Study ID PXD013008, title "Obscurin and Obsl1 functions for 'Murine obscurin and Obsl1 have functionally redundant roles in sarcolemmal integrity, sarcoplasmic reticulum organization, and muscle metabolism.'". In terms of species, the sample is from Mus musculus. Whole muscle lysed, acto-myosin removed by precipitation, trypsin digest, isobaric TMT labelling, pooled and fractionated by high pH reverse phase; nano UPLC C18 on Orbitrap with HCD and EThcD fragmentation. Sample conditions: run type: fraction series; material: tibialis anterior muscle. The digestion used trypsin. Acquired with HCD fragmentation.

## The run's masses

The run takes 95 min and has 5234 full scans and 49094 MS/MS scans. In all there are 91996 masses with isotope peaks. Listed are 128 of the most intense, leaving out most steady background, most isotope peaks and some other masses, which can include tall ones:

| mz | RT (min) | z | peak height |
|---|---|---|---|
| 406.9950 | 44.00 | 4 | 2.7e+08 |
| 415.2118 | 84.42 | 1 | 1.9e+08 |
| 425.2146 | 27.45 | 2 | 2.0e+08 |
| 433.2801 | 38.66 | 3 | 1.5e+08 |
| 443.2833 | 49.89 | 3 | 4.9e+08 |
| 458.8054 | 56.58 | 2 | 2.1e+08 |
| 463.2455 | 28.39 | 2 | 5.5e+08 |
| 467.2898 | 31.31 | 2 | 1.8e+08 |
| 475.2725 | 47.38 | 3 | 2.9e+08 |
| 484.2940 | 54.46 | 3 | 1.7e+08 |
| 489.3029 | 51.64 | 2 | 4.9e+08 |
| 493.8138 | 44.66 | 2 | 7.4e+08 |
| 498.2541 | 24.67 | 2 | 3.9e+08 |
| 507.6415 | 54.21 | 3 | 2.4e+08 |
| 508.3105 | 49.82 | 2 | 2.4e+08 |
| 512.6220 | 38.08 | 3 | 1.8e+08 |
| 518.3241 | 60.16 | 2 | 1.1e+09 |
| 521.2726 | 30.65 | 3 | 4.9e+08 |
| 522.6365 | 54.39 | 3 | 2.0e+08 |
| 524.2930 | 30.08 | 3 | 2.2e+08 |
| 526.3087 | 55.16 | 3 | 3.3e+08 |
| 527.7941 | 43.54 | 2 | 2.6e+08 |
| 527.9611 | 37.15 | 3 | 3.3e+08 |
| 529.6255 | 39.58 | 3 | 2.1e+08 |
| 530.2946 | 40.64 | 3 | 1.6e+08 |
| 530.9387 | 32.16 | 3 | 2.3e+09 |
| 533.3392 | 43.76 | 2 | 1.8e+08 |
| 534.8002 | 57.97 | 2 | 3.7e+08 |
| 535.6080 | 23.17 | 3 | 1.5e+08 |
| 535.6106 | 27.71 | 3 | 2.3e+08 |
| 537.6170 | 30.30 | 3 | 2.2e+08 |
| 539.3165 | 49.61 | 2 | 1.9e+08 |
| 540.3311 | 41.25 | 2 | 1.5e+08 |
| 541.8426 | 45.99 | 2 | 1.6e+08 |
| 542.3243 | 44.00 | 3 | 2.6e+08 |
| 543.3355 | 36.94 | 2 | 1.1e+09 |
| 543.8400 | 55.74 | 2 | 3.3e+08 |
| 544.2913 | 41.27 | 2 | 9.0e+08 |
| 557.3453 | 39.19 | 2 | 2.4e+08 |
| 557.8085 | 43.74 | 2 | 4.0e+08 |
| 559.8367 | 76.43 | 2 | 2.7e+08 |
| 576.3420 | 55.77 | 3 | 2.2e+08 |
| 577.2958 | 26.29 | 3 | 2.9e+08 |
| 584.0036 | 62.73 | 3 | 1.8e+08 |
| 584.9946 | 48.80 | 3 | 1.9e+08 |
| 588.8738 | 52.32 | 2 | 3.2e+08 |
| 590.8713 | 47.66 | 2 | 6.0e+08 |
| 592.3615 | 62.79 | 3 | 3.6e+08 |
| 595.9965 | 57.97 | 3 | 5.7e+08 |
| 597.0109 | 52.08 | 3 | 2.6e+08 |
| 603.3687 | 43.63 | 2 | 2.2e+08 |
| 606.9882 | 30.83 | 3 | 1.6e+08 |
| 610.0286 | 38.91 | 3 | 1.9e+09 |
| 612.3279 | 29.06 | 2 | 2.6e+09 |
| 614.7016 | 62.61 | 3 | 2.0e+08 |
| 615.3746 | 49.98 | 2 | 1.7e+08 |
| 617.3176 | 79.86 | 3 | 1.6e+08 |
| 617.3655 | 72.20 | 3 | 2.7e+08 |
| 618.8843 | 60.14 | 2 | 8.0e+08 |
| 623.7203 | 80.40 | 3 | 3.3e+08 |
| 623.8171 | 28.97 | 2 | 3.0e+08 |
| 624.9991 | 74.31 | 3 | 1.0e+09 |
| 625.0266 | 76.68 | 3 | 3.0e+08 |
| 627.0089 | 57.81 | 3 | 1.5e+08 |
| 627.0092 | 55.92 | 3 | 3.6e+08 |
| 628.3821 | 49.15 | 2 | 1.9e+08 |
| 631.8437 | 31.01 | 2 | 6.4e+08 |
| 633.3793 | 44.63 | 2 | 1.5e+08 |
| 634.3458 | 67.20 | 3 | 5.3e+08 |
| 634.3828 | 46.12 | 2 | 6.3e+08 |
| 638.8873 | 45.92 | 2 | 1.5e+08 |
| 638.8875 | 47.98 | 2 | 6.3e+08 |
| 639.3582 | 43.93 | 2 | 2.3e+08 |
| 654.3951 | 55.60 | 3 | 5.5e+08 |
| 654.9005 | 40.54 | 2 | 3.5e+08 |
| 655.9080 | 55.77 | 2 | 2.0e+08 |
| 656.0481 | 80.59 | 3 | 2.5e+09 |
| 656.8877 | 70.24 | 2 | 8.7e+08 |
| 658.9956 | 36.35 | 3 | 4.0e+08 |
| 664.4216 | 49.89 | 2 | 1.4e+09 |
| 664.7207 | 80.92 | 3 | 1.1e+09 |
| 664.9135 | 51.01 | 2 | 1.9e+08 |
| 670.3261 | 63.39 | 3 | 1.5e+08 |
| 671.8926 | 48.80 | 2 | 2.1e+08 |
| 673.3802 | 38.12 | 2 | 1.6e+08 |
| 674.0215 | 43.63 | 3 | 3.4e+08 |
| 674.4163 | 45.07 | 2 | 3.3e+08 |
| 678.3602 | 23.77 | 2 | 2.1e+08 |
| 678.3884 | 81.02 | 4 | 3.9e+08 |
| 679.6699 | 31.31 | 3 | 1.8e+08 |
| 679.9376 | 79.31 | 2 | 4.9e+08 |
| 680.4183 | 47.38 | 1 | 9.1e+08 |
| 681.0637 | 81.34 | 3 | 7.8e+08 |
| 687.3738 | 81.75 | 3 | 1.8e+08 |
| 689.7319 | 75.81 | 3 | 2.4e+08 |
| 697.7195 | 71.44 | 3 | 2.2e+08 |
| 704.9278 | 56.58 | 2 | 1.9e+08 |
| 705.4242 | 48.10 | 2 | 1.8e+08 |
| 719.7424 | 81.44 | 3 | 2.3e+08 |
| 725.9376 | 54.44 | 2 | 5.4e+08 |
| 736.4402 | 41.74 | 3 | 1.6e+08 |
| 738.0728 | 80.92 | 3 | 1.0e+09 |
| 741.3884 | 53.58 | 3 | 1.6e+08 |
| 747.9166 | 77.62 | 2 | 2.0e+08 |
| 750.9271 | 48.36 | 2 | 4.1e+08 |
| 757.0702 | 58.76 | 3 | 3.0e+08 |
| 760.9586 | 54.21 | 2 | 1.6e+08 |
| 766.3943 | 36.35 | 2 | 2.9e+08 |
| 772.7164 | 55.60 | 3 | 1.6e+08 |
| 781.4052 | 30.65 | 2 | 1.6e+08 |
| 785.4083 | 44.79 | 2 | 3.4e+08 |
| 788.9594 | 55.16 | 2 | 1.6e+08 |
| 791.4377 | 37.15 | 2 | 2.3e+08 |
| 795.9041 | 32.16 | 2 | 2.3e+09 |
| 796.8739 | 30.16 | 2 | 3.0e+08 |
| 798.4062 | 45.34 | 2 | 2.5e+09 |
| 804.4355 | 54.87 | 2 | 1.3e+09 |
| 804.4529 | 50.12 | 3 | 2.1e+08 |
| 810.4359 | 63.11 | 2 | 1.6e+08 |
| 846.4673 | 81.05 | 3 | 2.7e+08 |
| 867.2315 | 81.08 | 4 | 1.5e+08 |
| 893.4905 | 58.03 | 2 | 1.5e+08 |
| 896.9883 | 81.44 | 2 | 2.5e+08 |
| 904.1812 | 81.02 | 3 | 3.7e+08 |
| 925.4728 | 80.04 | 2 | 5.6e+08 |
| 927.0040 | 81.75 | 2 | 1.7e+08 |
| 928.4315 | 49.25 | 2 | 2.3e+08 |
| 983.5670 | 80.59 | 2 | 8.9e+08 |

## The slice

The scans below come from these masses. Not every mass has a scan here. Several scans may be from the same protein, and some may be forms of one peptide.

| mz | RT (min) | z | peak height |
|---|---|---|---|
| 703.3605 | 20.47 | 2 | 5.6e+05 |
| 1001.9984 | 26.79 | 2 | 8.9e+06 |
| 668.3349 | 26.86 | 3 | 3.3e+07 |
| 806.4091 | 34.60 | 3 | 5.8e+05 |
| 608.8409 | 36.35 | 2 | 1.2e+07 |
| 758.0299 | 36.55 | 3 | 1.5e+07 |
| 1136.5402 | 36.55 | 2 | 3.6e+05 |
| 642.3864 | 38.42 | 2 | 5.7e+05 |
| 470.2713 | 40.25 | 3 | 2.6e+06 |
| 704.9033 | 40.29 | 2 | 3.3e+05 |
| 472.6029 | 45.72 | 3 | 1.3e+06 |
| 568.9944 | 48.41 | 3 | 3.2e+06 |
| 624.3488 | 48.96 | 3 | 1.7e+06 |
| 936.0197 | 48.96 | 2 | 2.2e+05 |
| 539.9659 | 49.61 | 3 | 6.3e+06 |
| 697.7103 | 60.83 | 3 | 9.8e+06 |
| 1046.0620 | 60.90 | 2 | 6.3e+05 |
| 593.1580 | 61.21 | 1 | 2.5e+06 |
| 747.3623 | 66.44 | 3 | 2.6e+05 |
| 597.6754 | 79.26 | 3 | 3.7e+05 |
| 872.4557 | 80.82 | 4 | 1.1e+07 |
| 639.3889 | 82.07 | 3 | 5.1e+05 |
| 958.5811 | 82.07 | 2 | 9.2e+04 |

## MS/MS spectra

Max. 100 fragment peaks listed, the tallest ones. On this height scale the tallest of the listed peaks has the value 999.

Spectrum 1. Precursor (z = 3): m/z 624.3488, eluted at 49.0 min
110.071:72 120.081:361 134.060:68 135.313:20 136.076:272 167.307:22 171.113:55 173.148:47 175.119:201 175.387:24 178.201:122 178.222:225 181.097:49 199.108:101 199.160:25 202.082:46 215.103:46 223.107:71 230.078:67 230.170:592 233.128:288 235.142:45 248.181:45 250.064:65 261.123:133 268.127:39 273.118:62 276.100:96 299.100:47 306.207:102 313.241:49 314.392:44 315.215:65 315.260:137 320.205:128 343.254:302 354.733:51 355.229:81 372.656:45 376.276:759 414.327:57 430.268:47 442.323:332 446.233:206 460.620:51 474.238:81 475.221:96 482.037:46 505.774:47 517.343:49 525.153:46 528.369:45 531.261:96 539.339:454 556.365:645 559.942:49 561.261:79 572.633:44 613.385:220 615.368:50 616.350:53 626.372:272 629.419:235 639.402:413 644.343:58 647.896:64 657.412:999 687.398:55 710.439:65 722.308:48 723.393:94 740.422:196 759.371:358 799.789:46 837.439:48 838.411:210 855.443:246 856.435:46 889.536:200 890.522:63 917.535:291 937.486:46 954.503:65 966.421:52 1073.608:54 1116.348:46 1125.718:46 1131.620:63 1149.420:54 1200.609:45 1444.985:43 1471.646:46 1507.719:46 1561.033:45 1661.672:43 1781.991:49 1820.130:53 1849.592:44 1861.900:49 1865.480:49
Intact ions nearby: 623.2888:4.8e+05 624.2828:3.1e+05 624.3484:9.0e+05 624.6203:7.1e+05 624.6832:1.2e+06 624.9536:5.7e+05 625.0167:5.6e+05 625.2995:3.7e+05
Marked peaks: 376.276 [y1], 539.339 [y2], 626.372 [y3], 740.422 [y4], 855.443 [y5], 954.503 [y6], 343.254 [b1], 442.323 [b2], 556.365 [b3], 657.412 [b4], 917.535 [b6], 1131.620 [b8], 723.393 [y4-NH3], 837.439 [y5-H2O], 838.411 [y5-NH3], 937.486 [y6-NH3], 639.402 [b4-H2O], 315.260 [a1], 414.327 [a2], 528.369 [a3], 629.419 [a4], 889.536 [a6], 171.113 [int. TP-CO], 181.097 [int. TP-H2O], 199.108 [int. TP], 202.082 [int. NS], 215.103 [int. VD], 230.078 [int. DN], 233.128 [int. PY-CO], 261.123 [int. PY], 475.221 [int. PYVD], 136.076 [imm. Y], 230.170 [cleaved tag]
Call: [+229.1629]-LVNTPYVDNSYK[+229.1629] - 99%

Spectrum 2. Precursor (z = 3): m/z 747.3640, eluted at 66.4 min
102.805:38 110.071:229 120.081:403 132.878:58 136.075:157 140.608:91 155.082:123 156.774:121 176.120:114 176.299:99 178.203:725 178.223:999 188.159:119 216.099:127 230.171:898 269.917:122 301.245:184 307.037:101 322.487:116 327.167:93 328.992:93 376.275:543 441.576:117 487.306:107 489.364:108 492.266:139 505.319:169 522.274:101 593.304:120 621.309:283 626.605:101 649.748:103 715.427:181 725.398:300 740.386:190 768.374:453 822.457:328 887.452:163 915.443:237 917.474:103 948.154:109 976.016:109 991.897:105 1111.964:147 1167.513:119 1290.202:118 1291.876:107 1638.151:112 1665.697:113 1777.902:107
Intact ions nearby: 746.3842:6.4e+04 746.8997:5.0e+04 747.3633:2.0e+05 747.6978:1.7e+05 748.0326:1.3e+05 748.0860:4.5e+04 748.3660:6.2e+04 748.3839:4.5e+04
Marked peaks: 376.275 [y1], 505.319 [y2], 725.398 [y4], 822.457 [y5], 492.266 [b2], 621.309 [b3], 768.374 [b4], 915.443 [b5], 487.306 [y2-H2O], 593.304 [a3], 740.386 [a4], 887.452 [a5], 120.081 [imm. F], 136.075 [imm. Y], 230.171 [cleaved tag]
Call: [+229.1629]-FDEFFSQGC[+57.0215]APGYEK[+229.1629] - 99%

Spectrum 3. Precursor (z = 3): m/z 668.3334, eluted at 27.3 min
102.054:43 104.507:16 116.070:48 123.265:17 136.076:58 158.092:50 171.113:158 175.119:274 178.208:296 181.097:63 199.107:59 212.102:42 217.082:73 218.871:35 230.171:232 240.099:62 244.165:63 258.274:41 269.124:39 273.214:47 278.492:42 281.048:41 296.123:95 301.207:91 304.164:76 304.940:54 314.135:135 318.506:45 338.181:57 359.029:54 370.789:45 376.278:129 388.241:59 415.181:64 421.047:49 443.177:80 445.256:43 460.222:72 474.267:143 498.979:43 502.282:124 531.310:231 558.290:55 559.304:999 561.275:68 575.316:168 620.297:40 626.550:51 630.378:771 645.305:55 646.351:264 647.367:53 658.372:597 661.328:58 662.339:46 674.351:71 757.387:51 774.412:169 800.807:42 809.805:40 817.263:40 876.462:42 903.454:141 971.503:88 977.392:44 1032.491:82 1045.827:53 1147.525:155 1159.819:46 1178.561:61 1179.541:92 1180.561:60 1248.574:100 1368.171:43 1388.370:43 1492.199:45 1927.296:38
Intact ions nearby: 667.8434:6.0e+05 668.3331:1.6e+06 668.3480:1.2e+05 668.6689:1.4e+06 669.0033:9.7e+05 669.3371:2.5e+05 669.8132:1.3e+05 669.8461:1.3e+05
Marked peaks: 175.119 [y1], 304.164 [y2], 474.267 [y4], 575.316 [y5], 646.351 [y6], 774.412 [y7], 903.454 [y8], 1032.491 [y9], 1147.525 [y10], 1248.574 [y11], 301.207 [b1], 388.241 [b2], 445.256 [b3], 502.282 [b4], 559.304 [b5], 658.372 [b6], 971.503 [b9], 158.092 [y1-NH3], 558.290 [y5-NH3], 757.387 [y7-NH3], 273.214 [a1], 531.310 [a5], 630.378 [a6], 171.113 [int. GL], 181.097 [int. PT-H2O], 199.107 [int. PT], 217.082 [int. TD], 296.123 [int. PTD-H2O], 314.135 [int. PTD], 443.177 [int. PTDE], 102.054 [imm. E], 230.171 [cleaved tag]
Call: [+229.1629]-ASGGGVPTDEEQATGLER - 99%

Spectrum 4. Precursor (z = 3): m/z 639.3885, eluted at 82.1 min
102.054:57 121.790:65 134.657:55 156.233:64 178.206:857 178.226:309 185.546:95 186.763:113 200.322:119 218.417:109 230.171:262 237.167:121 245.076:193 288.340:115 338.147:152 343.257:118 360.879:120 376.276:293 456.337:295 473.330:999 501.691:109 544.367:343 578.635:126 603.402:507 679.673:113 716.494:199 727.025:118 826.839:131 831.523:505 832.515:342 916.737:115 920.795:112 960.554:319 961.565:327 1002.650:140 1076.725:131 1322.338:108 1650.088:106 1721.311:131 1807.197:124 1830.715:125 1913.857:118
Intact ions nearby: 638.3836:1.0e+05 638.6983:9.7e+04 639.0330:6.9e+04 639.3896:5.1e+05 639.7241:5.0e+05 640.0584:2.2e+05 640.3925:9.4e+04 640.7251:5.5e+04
Marked peaks: 376.276 [y1], 473.330 [y2], 237.167 [y2++], 544.367 [y3], 343.257 [b1], 456.337 [b2], 603.402 [b3], 716.494 [b4], 831.523 [b5], 960.554 [b6], 245.076 [int. DE], 102.054 [imm. E], 230.171 [cleaved tag], 961.565 [b6 isotope]
Call: [+229.1629]-IIFIDELDAIAPK[+229.1629] - 99%

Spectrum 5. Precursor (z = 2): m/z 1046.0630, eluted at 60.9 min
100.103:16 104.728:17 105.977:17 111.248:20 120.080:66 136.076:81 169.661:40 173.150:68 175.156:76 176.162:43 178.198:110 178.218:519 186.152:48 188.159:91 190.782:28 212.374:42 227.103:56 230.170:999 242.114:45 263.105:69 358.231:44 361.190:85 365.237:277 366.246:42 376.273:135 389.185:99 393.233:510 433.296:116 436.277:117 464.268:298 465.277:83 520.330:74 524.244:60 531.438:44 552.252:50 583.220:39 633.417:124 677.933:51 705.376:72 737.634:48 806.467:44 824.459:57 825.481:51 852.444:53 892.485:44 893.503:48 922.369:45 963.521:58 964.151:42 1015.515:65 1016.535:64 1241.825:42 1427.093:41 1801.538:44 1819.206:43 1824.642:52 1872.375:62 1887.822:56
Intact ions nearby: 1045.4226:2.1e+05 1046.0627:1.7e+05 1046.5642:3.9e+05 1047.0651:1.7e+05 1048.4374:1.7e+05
Marked peaks: 376.273 [y1], 433.296 [y2], 520.330 [y3], 633.417 [y4], 892.485 [y7], 963.521 [y8], 393.233 [b1], 464.268 [b2], 705.376 [b5], 852.444 [b6], 1015.515 [b7], 365.237 [a1], 436.277 [a2], 242.114 [int. PSG], 120.080 [imm. F], 136.076 [imm. Y], 230.170 [cleaved tag]
Call: [+229.1629]-YAPSGFYIASGDISGK[+229.1629] - 99%

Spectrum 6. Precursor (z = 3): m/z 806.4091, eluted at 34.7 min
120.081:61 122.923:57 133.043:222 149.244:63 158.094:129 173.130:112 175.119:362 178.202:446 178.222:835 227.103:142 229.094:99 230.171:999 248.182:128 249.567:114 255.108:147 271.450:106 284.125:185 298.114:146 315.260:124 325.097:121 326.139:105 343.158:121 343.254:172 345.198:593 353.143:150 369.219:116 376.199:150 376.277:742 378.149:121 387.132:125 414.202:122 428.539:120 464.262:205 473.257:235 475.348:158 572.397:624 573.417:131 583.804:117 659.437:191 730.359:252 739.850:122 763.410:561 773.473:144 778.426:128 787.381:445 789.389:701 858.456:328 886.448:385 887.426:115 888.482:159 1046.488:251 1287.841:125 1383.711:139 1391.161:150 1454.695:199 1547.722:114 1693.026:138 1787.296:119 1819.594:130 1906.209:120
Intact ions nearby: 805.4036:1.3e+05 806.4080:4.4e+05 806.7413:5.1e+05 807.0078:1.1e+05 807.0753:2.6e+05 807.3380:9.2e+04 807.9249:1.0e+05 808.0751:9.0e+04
Marked peaks: 376.277 [y1], 475.348 [y2], 572.397 [y3], 659.437 [y4], 773.473 [y5], 345.198 [b1], 473.257 [b2], 730.359 [b4], 787.381 [b5], 886.448 [b6], 1046.488 [b7], 858.456 [a6], 284.125 [int. PEG], 387.132 [int. C[+57.0215]PE], 414.202 [int. QEGV], 133.043 [imm. C(cam)], 230.171 [cleaved tag]
Call: [+229.1629]-N[+0.9840]QQEGVC[+57.0215]PEGSIDNSPVK[+229.1629] - 99%

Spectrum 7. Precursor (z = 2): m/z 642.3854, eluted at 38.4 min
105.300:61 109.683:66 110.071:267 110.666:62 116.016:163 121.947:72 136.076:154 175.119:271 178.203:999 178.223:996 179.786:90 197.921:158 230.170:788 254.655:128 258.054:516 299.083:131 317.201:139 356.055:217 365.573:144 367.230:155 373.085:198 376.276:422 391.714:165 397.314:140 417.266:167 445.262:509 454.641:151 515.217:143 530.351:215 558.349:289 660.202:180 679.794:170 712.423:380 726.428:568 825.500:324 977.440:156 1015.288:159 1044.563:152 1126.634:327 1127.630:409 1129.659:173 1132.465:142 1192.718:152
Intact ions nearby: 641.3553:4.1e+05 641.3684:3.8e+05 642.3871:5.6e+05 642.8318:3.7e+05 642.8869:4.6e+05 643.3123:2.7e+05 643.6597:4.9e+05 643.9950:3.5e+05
Marked peaks: 175.119 [y1], 726.428 [y8], 317.201 [b1], 445.262 [b2], 558.349 [b3], 712.423 [b5], 825.500 [b6], 417.266 [a2], 530.351 [a3], 230.170 [cleaved tag]
Call: [+229.1629]-SQLPGIVAGGR - 99%

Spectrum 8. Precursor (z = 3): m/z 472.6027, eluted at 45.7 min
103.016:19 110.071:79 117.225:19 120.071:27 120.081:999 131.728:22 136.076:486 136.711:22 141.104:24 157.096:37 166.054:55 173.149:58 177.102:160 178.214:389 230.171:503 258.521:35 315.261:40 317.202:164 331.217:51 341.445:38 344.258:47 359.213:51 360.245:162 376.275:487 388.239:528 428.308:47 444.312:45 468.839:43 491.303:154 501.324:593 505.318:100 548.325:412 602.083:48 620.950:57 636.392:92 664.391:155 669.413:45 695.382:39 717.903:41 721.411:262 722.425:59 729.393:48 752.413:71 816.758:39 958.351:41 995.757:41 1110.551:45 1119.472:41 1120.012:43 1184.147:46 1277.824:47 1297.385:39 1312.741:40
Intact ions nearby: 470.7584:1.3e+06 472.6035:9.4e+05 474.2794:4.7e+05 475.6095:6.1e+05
Marked peaks: 376.275 [y1], 491.303 [y2], 548.325 [y3], 752.413 [y5], 317.202 [b1], 388.239 [b2], 501.324 [b3], 664.391 [b4], 721.411 [b5], 360.245 [a2], 636.392 [a4], 120.081 [imm. F], 136.076 [imm. Y], 230.171 [cleaved tag]
Call: [+229.1629]-SAIYGFGDK[+229.1629] - 99%

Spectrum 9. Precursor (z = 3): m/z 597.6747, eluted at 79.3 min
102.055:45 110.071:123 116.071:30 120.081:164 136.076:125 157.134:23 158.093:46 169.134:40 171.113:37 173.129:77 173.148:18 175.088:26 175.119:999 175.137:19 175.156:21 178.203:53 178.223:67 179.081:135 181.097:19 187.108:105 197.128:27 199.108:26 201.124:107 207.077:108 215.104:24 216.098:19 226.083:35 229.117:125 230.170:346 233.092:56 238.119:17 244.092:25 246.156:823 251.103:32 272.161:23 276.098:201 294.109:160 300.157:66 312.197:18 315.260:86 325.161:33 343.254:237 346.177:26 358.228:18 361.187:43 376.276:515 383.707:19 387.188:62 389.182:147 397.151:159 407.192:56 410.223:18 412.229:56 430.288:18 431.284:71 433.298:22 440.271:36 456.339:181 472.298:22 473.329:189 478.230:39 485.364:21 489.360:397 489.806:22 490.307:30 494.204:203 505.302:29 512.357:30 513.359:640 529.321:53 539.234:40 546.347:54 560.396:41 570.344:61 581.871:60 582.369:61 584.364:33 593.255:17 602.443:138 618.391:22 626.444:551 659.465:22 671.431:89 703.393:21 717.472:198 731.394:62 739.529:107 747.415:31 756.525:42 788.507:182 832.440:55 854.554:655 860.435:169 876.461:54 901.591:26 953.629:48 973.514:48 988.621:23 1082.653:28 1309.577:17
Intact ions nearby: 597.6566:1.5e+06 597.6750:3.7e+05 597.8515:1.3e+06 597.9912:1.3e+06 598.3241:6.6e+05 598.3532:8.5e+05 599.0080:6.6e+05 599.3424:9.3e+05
Marked peaks: 376.276 [y1], 473.329 [y2], 671.431 [y4], 343.254 [b1], 472.298 [b2], 529.321 [b3], 731.394 [b4], 860.435 [b5], 973.514 [b6], 315.260 [a1], 703.393 [a4], 832.440 [a5], 102.055 [imm. E], 120.081 [imm. F], 230.170 [cleaved tag]
Call: [+229.1629]-LEGW[+15.9949]ELFPTPK[+229.1629] - 90%

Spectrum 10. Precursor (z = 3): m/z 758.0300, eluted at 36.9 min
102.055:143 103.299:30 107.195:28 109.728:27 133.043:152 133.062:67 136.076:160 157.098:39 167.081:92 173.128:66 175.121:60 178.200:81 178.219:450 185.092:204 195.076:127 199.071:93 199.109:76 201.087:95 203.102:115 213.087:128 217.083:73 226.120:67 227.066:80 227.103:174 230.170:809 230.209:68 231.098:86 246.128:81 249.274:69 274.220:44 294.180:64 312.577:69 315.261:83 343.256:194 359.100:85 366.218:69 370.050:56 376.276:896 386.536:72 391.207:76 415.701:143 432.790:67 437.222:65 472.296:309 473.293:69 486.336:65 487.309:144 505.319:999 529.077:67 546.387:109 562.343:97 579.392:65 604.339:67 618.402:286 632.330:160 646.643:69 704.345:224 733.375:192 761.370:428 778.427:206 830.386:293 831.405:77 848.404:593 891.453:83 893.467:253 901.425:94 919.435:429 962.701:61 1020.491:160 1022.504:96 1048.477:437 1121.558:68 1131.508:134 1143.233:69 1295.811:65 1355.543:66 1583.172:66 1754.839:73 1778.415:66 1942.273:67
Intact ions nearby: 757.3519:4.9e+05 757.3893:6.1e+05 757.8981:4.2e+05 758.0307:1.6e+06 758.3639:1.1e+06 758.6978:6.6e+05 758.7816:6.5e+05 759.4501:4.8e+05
Marked peaks: 376.276 [y1], 505.319 [y2], 618.402 [y3], 778.427 [y4], 893.467 [y5], 1022.504 [y6], 343.256 [b1], 472.296 [b2], 632.330 [b3], 761.370 [b4], 848.404 [b5], 919.435 [b6], 1048.477 [b7], 487.309 [y2-H2O], 830.386 [b5-H2O], 901.425 [b6-H2O], 1131.508 [b8-H2O], 315.261 [a1], 604.339 [a3], 733.375 [a4], 1020.491 [a7], 185.092 [int. TT-H2O], 199.071 [int. ES-H2O], 201.087 [int. AE], 203.102 [int. TT], 213.087 [int. ET-H2O], 217.083 [int. ES], 231.098 [int. ET], 102.055 [imm. E], 133.043 [imm. C(cam)], 230.170 [cleaved tag]
Call: [+229.1629]-IEC[+57.0215]ESAETTEDC[+57.0215]IEK[+229.1629] - 99%

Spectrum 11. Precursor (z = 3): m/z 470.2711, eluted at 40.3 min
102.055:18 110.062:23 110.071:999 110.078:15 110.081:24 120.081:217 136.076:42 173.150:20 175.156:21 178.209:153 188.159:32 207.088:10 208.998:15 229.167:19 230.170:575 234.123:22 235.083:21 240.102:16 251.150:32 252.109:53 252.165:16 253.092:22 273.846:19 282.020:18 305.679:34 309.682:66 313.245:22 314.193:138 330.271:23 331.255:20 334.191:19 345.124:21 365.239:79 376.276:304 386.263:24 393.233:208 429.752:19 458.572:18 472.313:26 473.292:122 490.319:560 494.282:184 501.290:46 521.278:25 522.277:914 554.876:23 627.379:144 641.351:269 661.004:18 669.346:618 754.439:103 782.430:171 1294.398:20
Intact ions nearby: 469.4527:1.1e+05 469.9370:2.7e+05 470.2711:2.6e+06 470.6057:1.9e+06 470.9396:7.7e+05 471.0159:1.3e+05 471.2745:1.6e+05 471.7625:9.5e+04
Marked peaks: 376.276 [y1], 490.319 [y2], 627.379 [y3], 314.193 [y3++], 393.233 [b1], 522.277 [b2], 669.346 [b3], 782.430 [b4], 473.292 [y2-NH3], 305.679 [y3-NH3++], 365.239 [a1], 494.282 [a2], 641.351 [a3], 754.439 [a4], 251.150 [int. LH], 252.109 [int. HN], 102.055 [imm. E], 110.071 [imm. H], 120.081 [imm. F], 136.076 [imm. Y], 230.170 [cleaved tag]
Call: [+229.1629]-YEFLHNK[+229.1629] - 99%

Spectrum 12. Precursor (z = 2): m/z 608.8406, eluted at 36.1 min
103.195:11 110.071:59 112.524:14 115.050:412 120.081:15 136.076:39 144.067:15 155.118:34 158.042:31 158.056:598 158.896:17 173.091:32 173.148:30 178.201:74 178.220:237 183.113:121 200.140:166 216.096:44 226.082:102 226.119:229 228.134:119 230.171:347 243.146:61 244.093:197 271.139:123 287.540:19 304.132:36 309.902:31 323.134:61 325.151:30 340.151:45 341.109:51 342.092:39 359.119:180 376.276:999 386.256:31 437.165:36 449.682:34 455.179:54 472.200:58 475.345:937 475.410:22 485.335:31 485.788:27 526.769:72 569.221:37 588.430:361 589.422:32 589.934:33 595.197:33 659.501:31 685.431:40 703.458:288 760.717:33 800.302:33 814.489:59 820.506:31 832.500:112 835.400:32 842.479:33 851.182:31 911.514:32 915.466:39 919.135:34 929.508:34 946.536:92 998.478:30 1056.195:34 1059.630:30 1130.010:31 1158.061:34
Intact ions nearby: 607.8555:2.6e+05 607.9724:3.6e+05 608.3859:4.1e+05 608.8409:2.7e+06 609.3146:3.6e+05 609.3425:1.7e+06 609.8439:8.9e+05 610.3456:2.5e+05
Marked peaks: 376.276 [y1], 946.536 [y6], 1059.630 [y7], 158.042 [b1], 929.508 [y6-NH3], 230.171 [cleaved tag]
Call: [+42.0106]-DLIGEDRK[+229.1629] - 90%

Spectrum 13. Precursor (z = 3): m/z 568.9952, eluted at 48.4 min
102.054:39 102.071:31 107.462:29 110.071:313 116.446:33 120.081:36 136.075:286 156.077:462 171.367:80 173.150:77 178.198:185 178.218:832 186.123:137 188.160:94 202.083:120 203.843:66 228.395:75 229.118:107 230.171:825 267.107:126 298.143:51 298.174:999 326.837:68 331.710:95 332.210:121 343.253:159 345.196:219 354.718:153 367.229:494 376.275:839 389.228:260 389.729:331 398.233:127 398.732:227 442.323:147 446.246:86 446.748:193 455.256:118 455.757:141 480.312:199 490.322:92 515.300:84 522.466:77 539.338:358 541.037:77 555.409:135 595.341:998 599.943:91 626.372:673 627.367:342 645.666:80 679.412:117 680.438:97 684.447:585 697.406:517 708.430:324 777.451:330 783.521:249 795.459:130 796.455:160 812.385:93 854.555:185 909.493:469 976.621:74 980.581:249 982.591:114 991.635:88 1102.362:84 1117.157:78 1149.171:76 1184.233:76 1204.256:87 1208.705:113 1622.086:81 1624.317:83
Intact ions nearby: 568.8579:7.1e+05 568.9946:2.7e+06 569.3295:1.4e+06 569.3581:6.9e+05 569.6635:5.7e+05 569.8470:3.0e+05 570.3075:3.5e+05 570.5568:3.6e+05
Marked peaks: 376.275 [y1], 539.338 [y2], 626.372 [y3], 697.406 [y4], 455.757 [y6++], 367.229 [b1], 480.312 [b2], 595.341 [b3], 298.174 [b3++], 708.430 [b4], 354.718 [b4++], 795.459 [b5], 398.233 [b5++], 909.493 [b6], 455.256 [b6++], 777.451 [b5-H2O], 389.228 [b5-H2O++], 446.246 [b6-H2O++], 202.083 [int. SN], 229.118 [int. LD], 110.071 [imm. H], 136.075 [imm. Y], 230.171 [cleaved tag]
Call: [+229.1629]-HLDLSNVASYK[+229.1629] - 99%

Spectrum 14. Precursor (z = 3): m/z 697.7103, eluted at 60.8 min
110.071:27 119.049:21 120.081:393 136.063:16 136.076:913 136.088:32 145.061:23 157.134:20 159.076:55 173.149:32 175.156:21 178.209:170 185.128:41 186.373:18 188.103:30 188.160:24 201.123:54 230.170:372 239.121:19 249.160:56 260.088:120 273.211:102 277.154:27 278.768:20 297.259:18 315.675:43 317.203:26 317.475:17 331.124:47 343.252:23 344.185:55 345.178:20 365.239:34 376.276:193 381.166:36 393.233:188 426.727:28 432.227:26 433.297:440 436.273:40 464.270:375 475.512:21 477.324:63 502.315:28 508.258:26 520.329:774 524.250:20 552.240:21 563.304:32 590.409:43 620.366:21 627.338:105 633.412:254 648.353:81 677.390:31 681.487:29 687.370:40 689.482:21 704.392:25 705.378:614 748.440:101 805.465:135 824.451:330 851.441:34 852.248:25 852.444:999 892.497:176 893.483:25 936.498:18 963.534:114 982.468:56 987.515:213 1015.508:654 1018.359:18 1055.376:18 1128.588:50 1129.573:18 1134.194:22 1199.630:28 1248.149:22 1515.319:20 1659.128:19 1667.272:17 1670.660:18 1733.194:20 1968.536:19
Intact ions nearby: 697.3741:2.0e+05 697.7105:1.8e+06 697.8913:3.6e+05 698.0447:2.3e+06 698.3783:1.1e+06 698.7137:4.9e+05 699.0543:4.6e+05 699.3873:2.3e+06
Same neutral mass as scan 5, at another charge and at about the same time. Recurring here: scan 5's b6, b7, y1, y2, y3, y4, y7 and y8.
Marked peaks: 376.276 [y1], 433.297 [y2], 520.329 [y3], 633.412 [y4], 748.440 [y5], 805.465 [y6], 892.497 [y7], 963.534 [y8], 393.233 [b1], 464.270 [b2], 648.353 [b4], 705.378 [b5], 852.444 [b6], 1015.508 [b7], 1128.588 [b8], 1199.630 [b9], 502.315 [y3-H2O], 687.370 [b5-H2O], 365.239 [a1], 436.273 [a2], 824.451 [a6], 987.515 [a7], 145.061 [int. SG], 157.134 [int. IA-CO], 159.076 [int. AS], 185.128 [int. IA], 201.123 [int. IS], 249.160 [int. YI-CO], 260.088 [int. SGD], 277.154 [int. YI], 331.124 [int. ASGD], 120.081 [imm. F], 136.076 [imm. Y], 230.170 [cleaved tag]
Call: [+229.1629]-YAPSGFYIASGDISGK[+229.1629] - 99%

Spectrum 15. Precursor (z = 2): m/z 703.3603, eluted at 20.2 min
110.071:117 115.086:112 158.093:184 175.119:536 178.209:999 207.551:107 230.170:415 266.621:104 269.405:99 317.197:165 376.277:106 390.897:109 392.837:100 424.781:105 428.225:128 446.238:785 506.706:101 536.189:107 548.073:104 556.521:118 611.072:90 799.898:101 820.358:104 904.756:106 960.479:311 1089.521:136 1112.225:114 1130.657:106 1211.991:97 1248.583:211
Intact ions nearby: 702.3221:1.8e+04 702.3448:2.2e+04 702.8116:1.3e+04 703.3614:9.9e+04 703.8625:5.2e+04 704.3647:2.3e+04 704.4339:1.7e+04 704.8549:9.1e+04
Marked peaks: 175.119 [y1], 317.197 [b1], 446.238 [b2], 960.479 [b8], 1089.521 [b9], 158.093 [y1-NH3], 428.225 [y4-H2O], 230.170 [cleaved tag]
Call: [+229.1629]-SELSGAADEAAR - 80%; or anything else - 20%

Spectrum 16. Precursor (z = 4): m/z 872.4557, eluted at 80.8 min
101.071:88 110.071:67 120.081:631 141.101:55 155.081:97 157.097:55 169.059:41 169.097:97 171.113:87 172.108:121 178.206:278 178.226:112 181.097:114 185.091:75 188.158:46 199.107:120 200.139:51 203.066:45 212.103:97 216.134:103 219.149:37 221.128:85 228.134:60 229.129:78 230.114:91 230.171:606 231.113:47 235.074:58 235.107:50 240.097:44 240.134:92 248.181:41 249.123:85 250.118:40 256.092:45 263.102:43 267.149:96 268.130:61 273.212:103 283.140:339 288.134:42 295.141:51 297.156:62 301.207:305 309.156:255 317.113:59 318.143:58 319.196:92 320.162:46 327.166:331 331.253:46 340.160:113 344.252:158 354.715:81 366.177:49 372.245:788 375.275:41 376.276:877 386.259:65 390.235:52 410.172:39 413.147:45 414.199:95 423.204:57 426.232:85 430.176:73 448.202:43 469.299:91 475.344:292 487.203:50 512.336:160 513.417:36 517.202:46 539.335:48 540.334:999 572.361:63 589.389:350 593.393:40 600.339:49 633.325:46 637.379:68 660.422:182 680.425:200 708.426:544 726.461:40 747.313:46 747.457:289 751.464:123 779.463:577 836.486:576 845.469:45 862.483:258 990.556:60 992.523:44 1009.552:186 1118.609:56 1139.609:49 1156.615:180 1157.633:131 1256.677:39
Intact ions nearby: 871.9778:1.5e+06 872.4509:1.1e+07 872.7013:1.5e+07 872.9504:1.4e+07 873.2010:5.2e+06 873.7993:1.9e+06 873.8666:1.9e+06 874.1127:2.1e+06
Marked peaks: 376.276 [y1], 475.344 [y2], 589.389 [y3], 660.422 [y4], 747.457 [y5], 862.483 [y6], 1009.552 [y7], 1156.615 [y8], 301.207 [b1], 372.245 [b2], 469.299 [b3], 540.334 [b4], 708.426 [b6], 779.463 [b7], 836.486 [b8], 990.556 [b10], 1118.609 [b11], 572.361 [y3-NH3], 992.523 [y7-NH3], 273.212 [a1], 344.252 [a2], 512.336 [a4], 680.425 [a6], 751.464 [a7], 141.101 [int. AP-CO], 155.081 [int. GP], 157.097 [int. SP-CO], 169.097 [int. AP], 171.113 [int. PT-CO], 181.097 [int. PT-H2O], 185.091 [int. SP], 199.107 [int. PT], 200.139 [int. QV-CO], 203.066 [int. DS], 212.103 [int. GPG], 221.128 [int. FT-CO], 228.134 [int. QV], 230.114 [int. TQ], 231.113 [int. FT-H2O], 235.074 [int. M[+15.9949]S], 235.107 [int. SF], 240.134 [int. APA], 249.123 [int. FT], 263.102 [int. FD], 283.140 [int. PGQ], 297.156 [int. PAAG], 309.156 [int. PTQ-H2O], 320.162 [int. TFA], 327.166 [int. PTQ], 340.160 [int. GPGQ], 410.172 [int. FFD], 414.199 [int. SPTQ], 426.232 [int. PTQV], 430.176 [int. PGQM[+15.9949]], 101.071 [imm. Q], 120.081 [imm. F], 230.171 [cleaved tag]
Call: [+229.1629]-AAPAPAAGPGQM[+15.9949]SFTFASPTQVFFDSANVK[+229.1629] - 90%

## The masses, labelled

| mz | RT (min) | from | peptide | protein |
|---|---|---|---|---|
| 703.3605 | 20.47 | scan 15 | [+229.1629]-SELSGAADEAAR (uncertain) | Atp5f1d, if the peptide is right |
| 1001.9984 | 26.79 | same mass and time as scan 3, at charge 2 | [+229.1629]-ASGGGVPTDEEQATGLER | Cox5b |
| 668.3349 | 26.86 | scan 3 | [+229.1629]-ASGGGVPTDEEQATGLER | Cox5b |
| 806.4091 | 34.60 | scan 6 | [+229.1629]-N[+0.9840]QQEGVC[+57.0215]PEGSIDNSPVK[+229.1629] | Tf |
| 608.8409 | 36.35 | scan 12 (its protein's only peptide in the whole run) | [+42.0106]-DLIGEDRK[+229.1629] | Slc24a3 (rests on one peptide) |
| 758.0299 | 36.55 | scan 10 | [+229.1629]-IEC[+57.0215]ESAETTEDC[+57.0215]IEK[+229.1629] | Tf |
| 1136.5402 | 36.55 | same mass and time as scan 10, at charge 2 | [+229.1629]-IEC[+57.0215]ESAETTEDC[+57.0215]IEK[+229.1629] | Tf |
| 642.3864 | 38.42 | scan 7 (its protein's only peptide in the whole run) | [+229.1629]-SQLPGIVAGGR | Serpinc1 (rests on one peptide) |
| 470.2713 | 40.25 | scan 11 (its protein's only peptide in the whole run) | [+229.1629]-YEFLHNK[+229.1629] | Fsd2 (rests on one peptide) |
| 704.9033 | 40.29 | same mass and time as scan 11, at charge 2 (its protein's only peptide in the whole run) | [+229.1629]-YEFLHNK[+229.1629] | Fsd2 (rests on one peptide) |
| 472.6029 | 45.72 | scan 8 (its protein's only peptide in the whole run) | [+229.1629]-SAIYGFGDK[+229.1629] | Sccpdh (rests on one peptide) |
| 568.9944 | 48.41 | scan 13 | [+229.1629]-HLDLSNVASYK[+229.1629] | Pacsin2 |
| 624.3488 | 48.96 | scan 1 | [+229.1629]-LVNTPYVDNSYK[+229.1629] | Lactb |
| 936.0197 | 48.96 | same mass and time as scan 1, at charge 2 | [+229.1629]-LVNTPYVDNSYK[+229.1629] | Lactb |
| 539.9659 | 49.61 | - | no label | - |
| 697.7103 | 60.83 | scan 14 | [+229.1629]-YAPSGFYIASGDISGK[+229.1629] | Wdr1 |
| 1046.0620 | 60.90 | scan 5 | [+229.1629]-YAPSGFYIASGDISGK[+229.1629] | Wdr1 |
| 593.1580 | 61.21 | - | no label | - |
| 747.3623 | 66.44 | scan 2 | [+229.1629]-FDEFFSQGC[+57.0215]APGYEK[+229.1629] | Tf |
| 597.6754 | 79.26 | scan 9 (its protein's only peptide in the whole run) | [+229.1629]-LEGW[+15.9949]ELFPTPK[+229.1629] | Ndufa11 (rests on one peptide) |
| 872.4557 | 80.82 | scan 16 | [+229.1629]-AAPAPAAGPGQM[+15.9949]SFTFASPTQVFFDSANVK[+229.1629] | Atp5f1d |
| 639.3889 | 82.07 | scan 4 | [+229.1629]-IIFIDELDAIAPK[+229.1629] | Vcp |
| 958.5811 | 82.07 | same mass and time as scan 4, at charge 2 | [+229.1629]-IIFIDELDAIAPK[+229.1629] | Vcp |

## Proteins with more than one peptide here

- Scans 2, 6 and 10: 3 peptides of Serotransferrin (Tf, Q921I1). These scans cover residues 344-361, 384-398 and 498-512 of its 697 residues.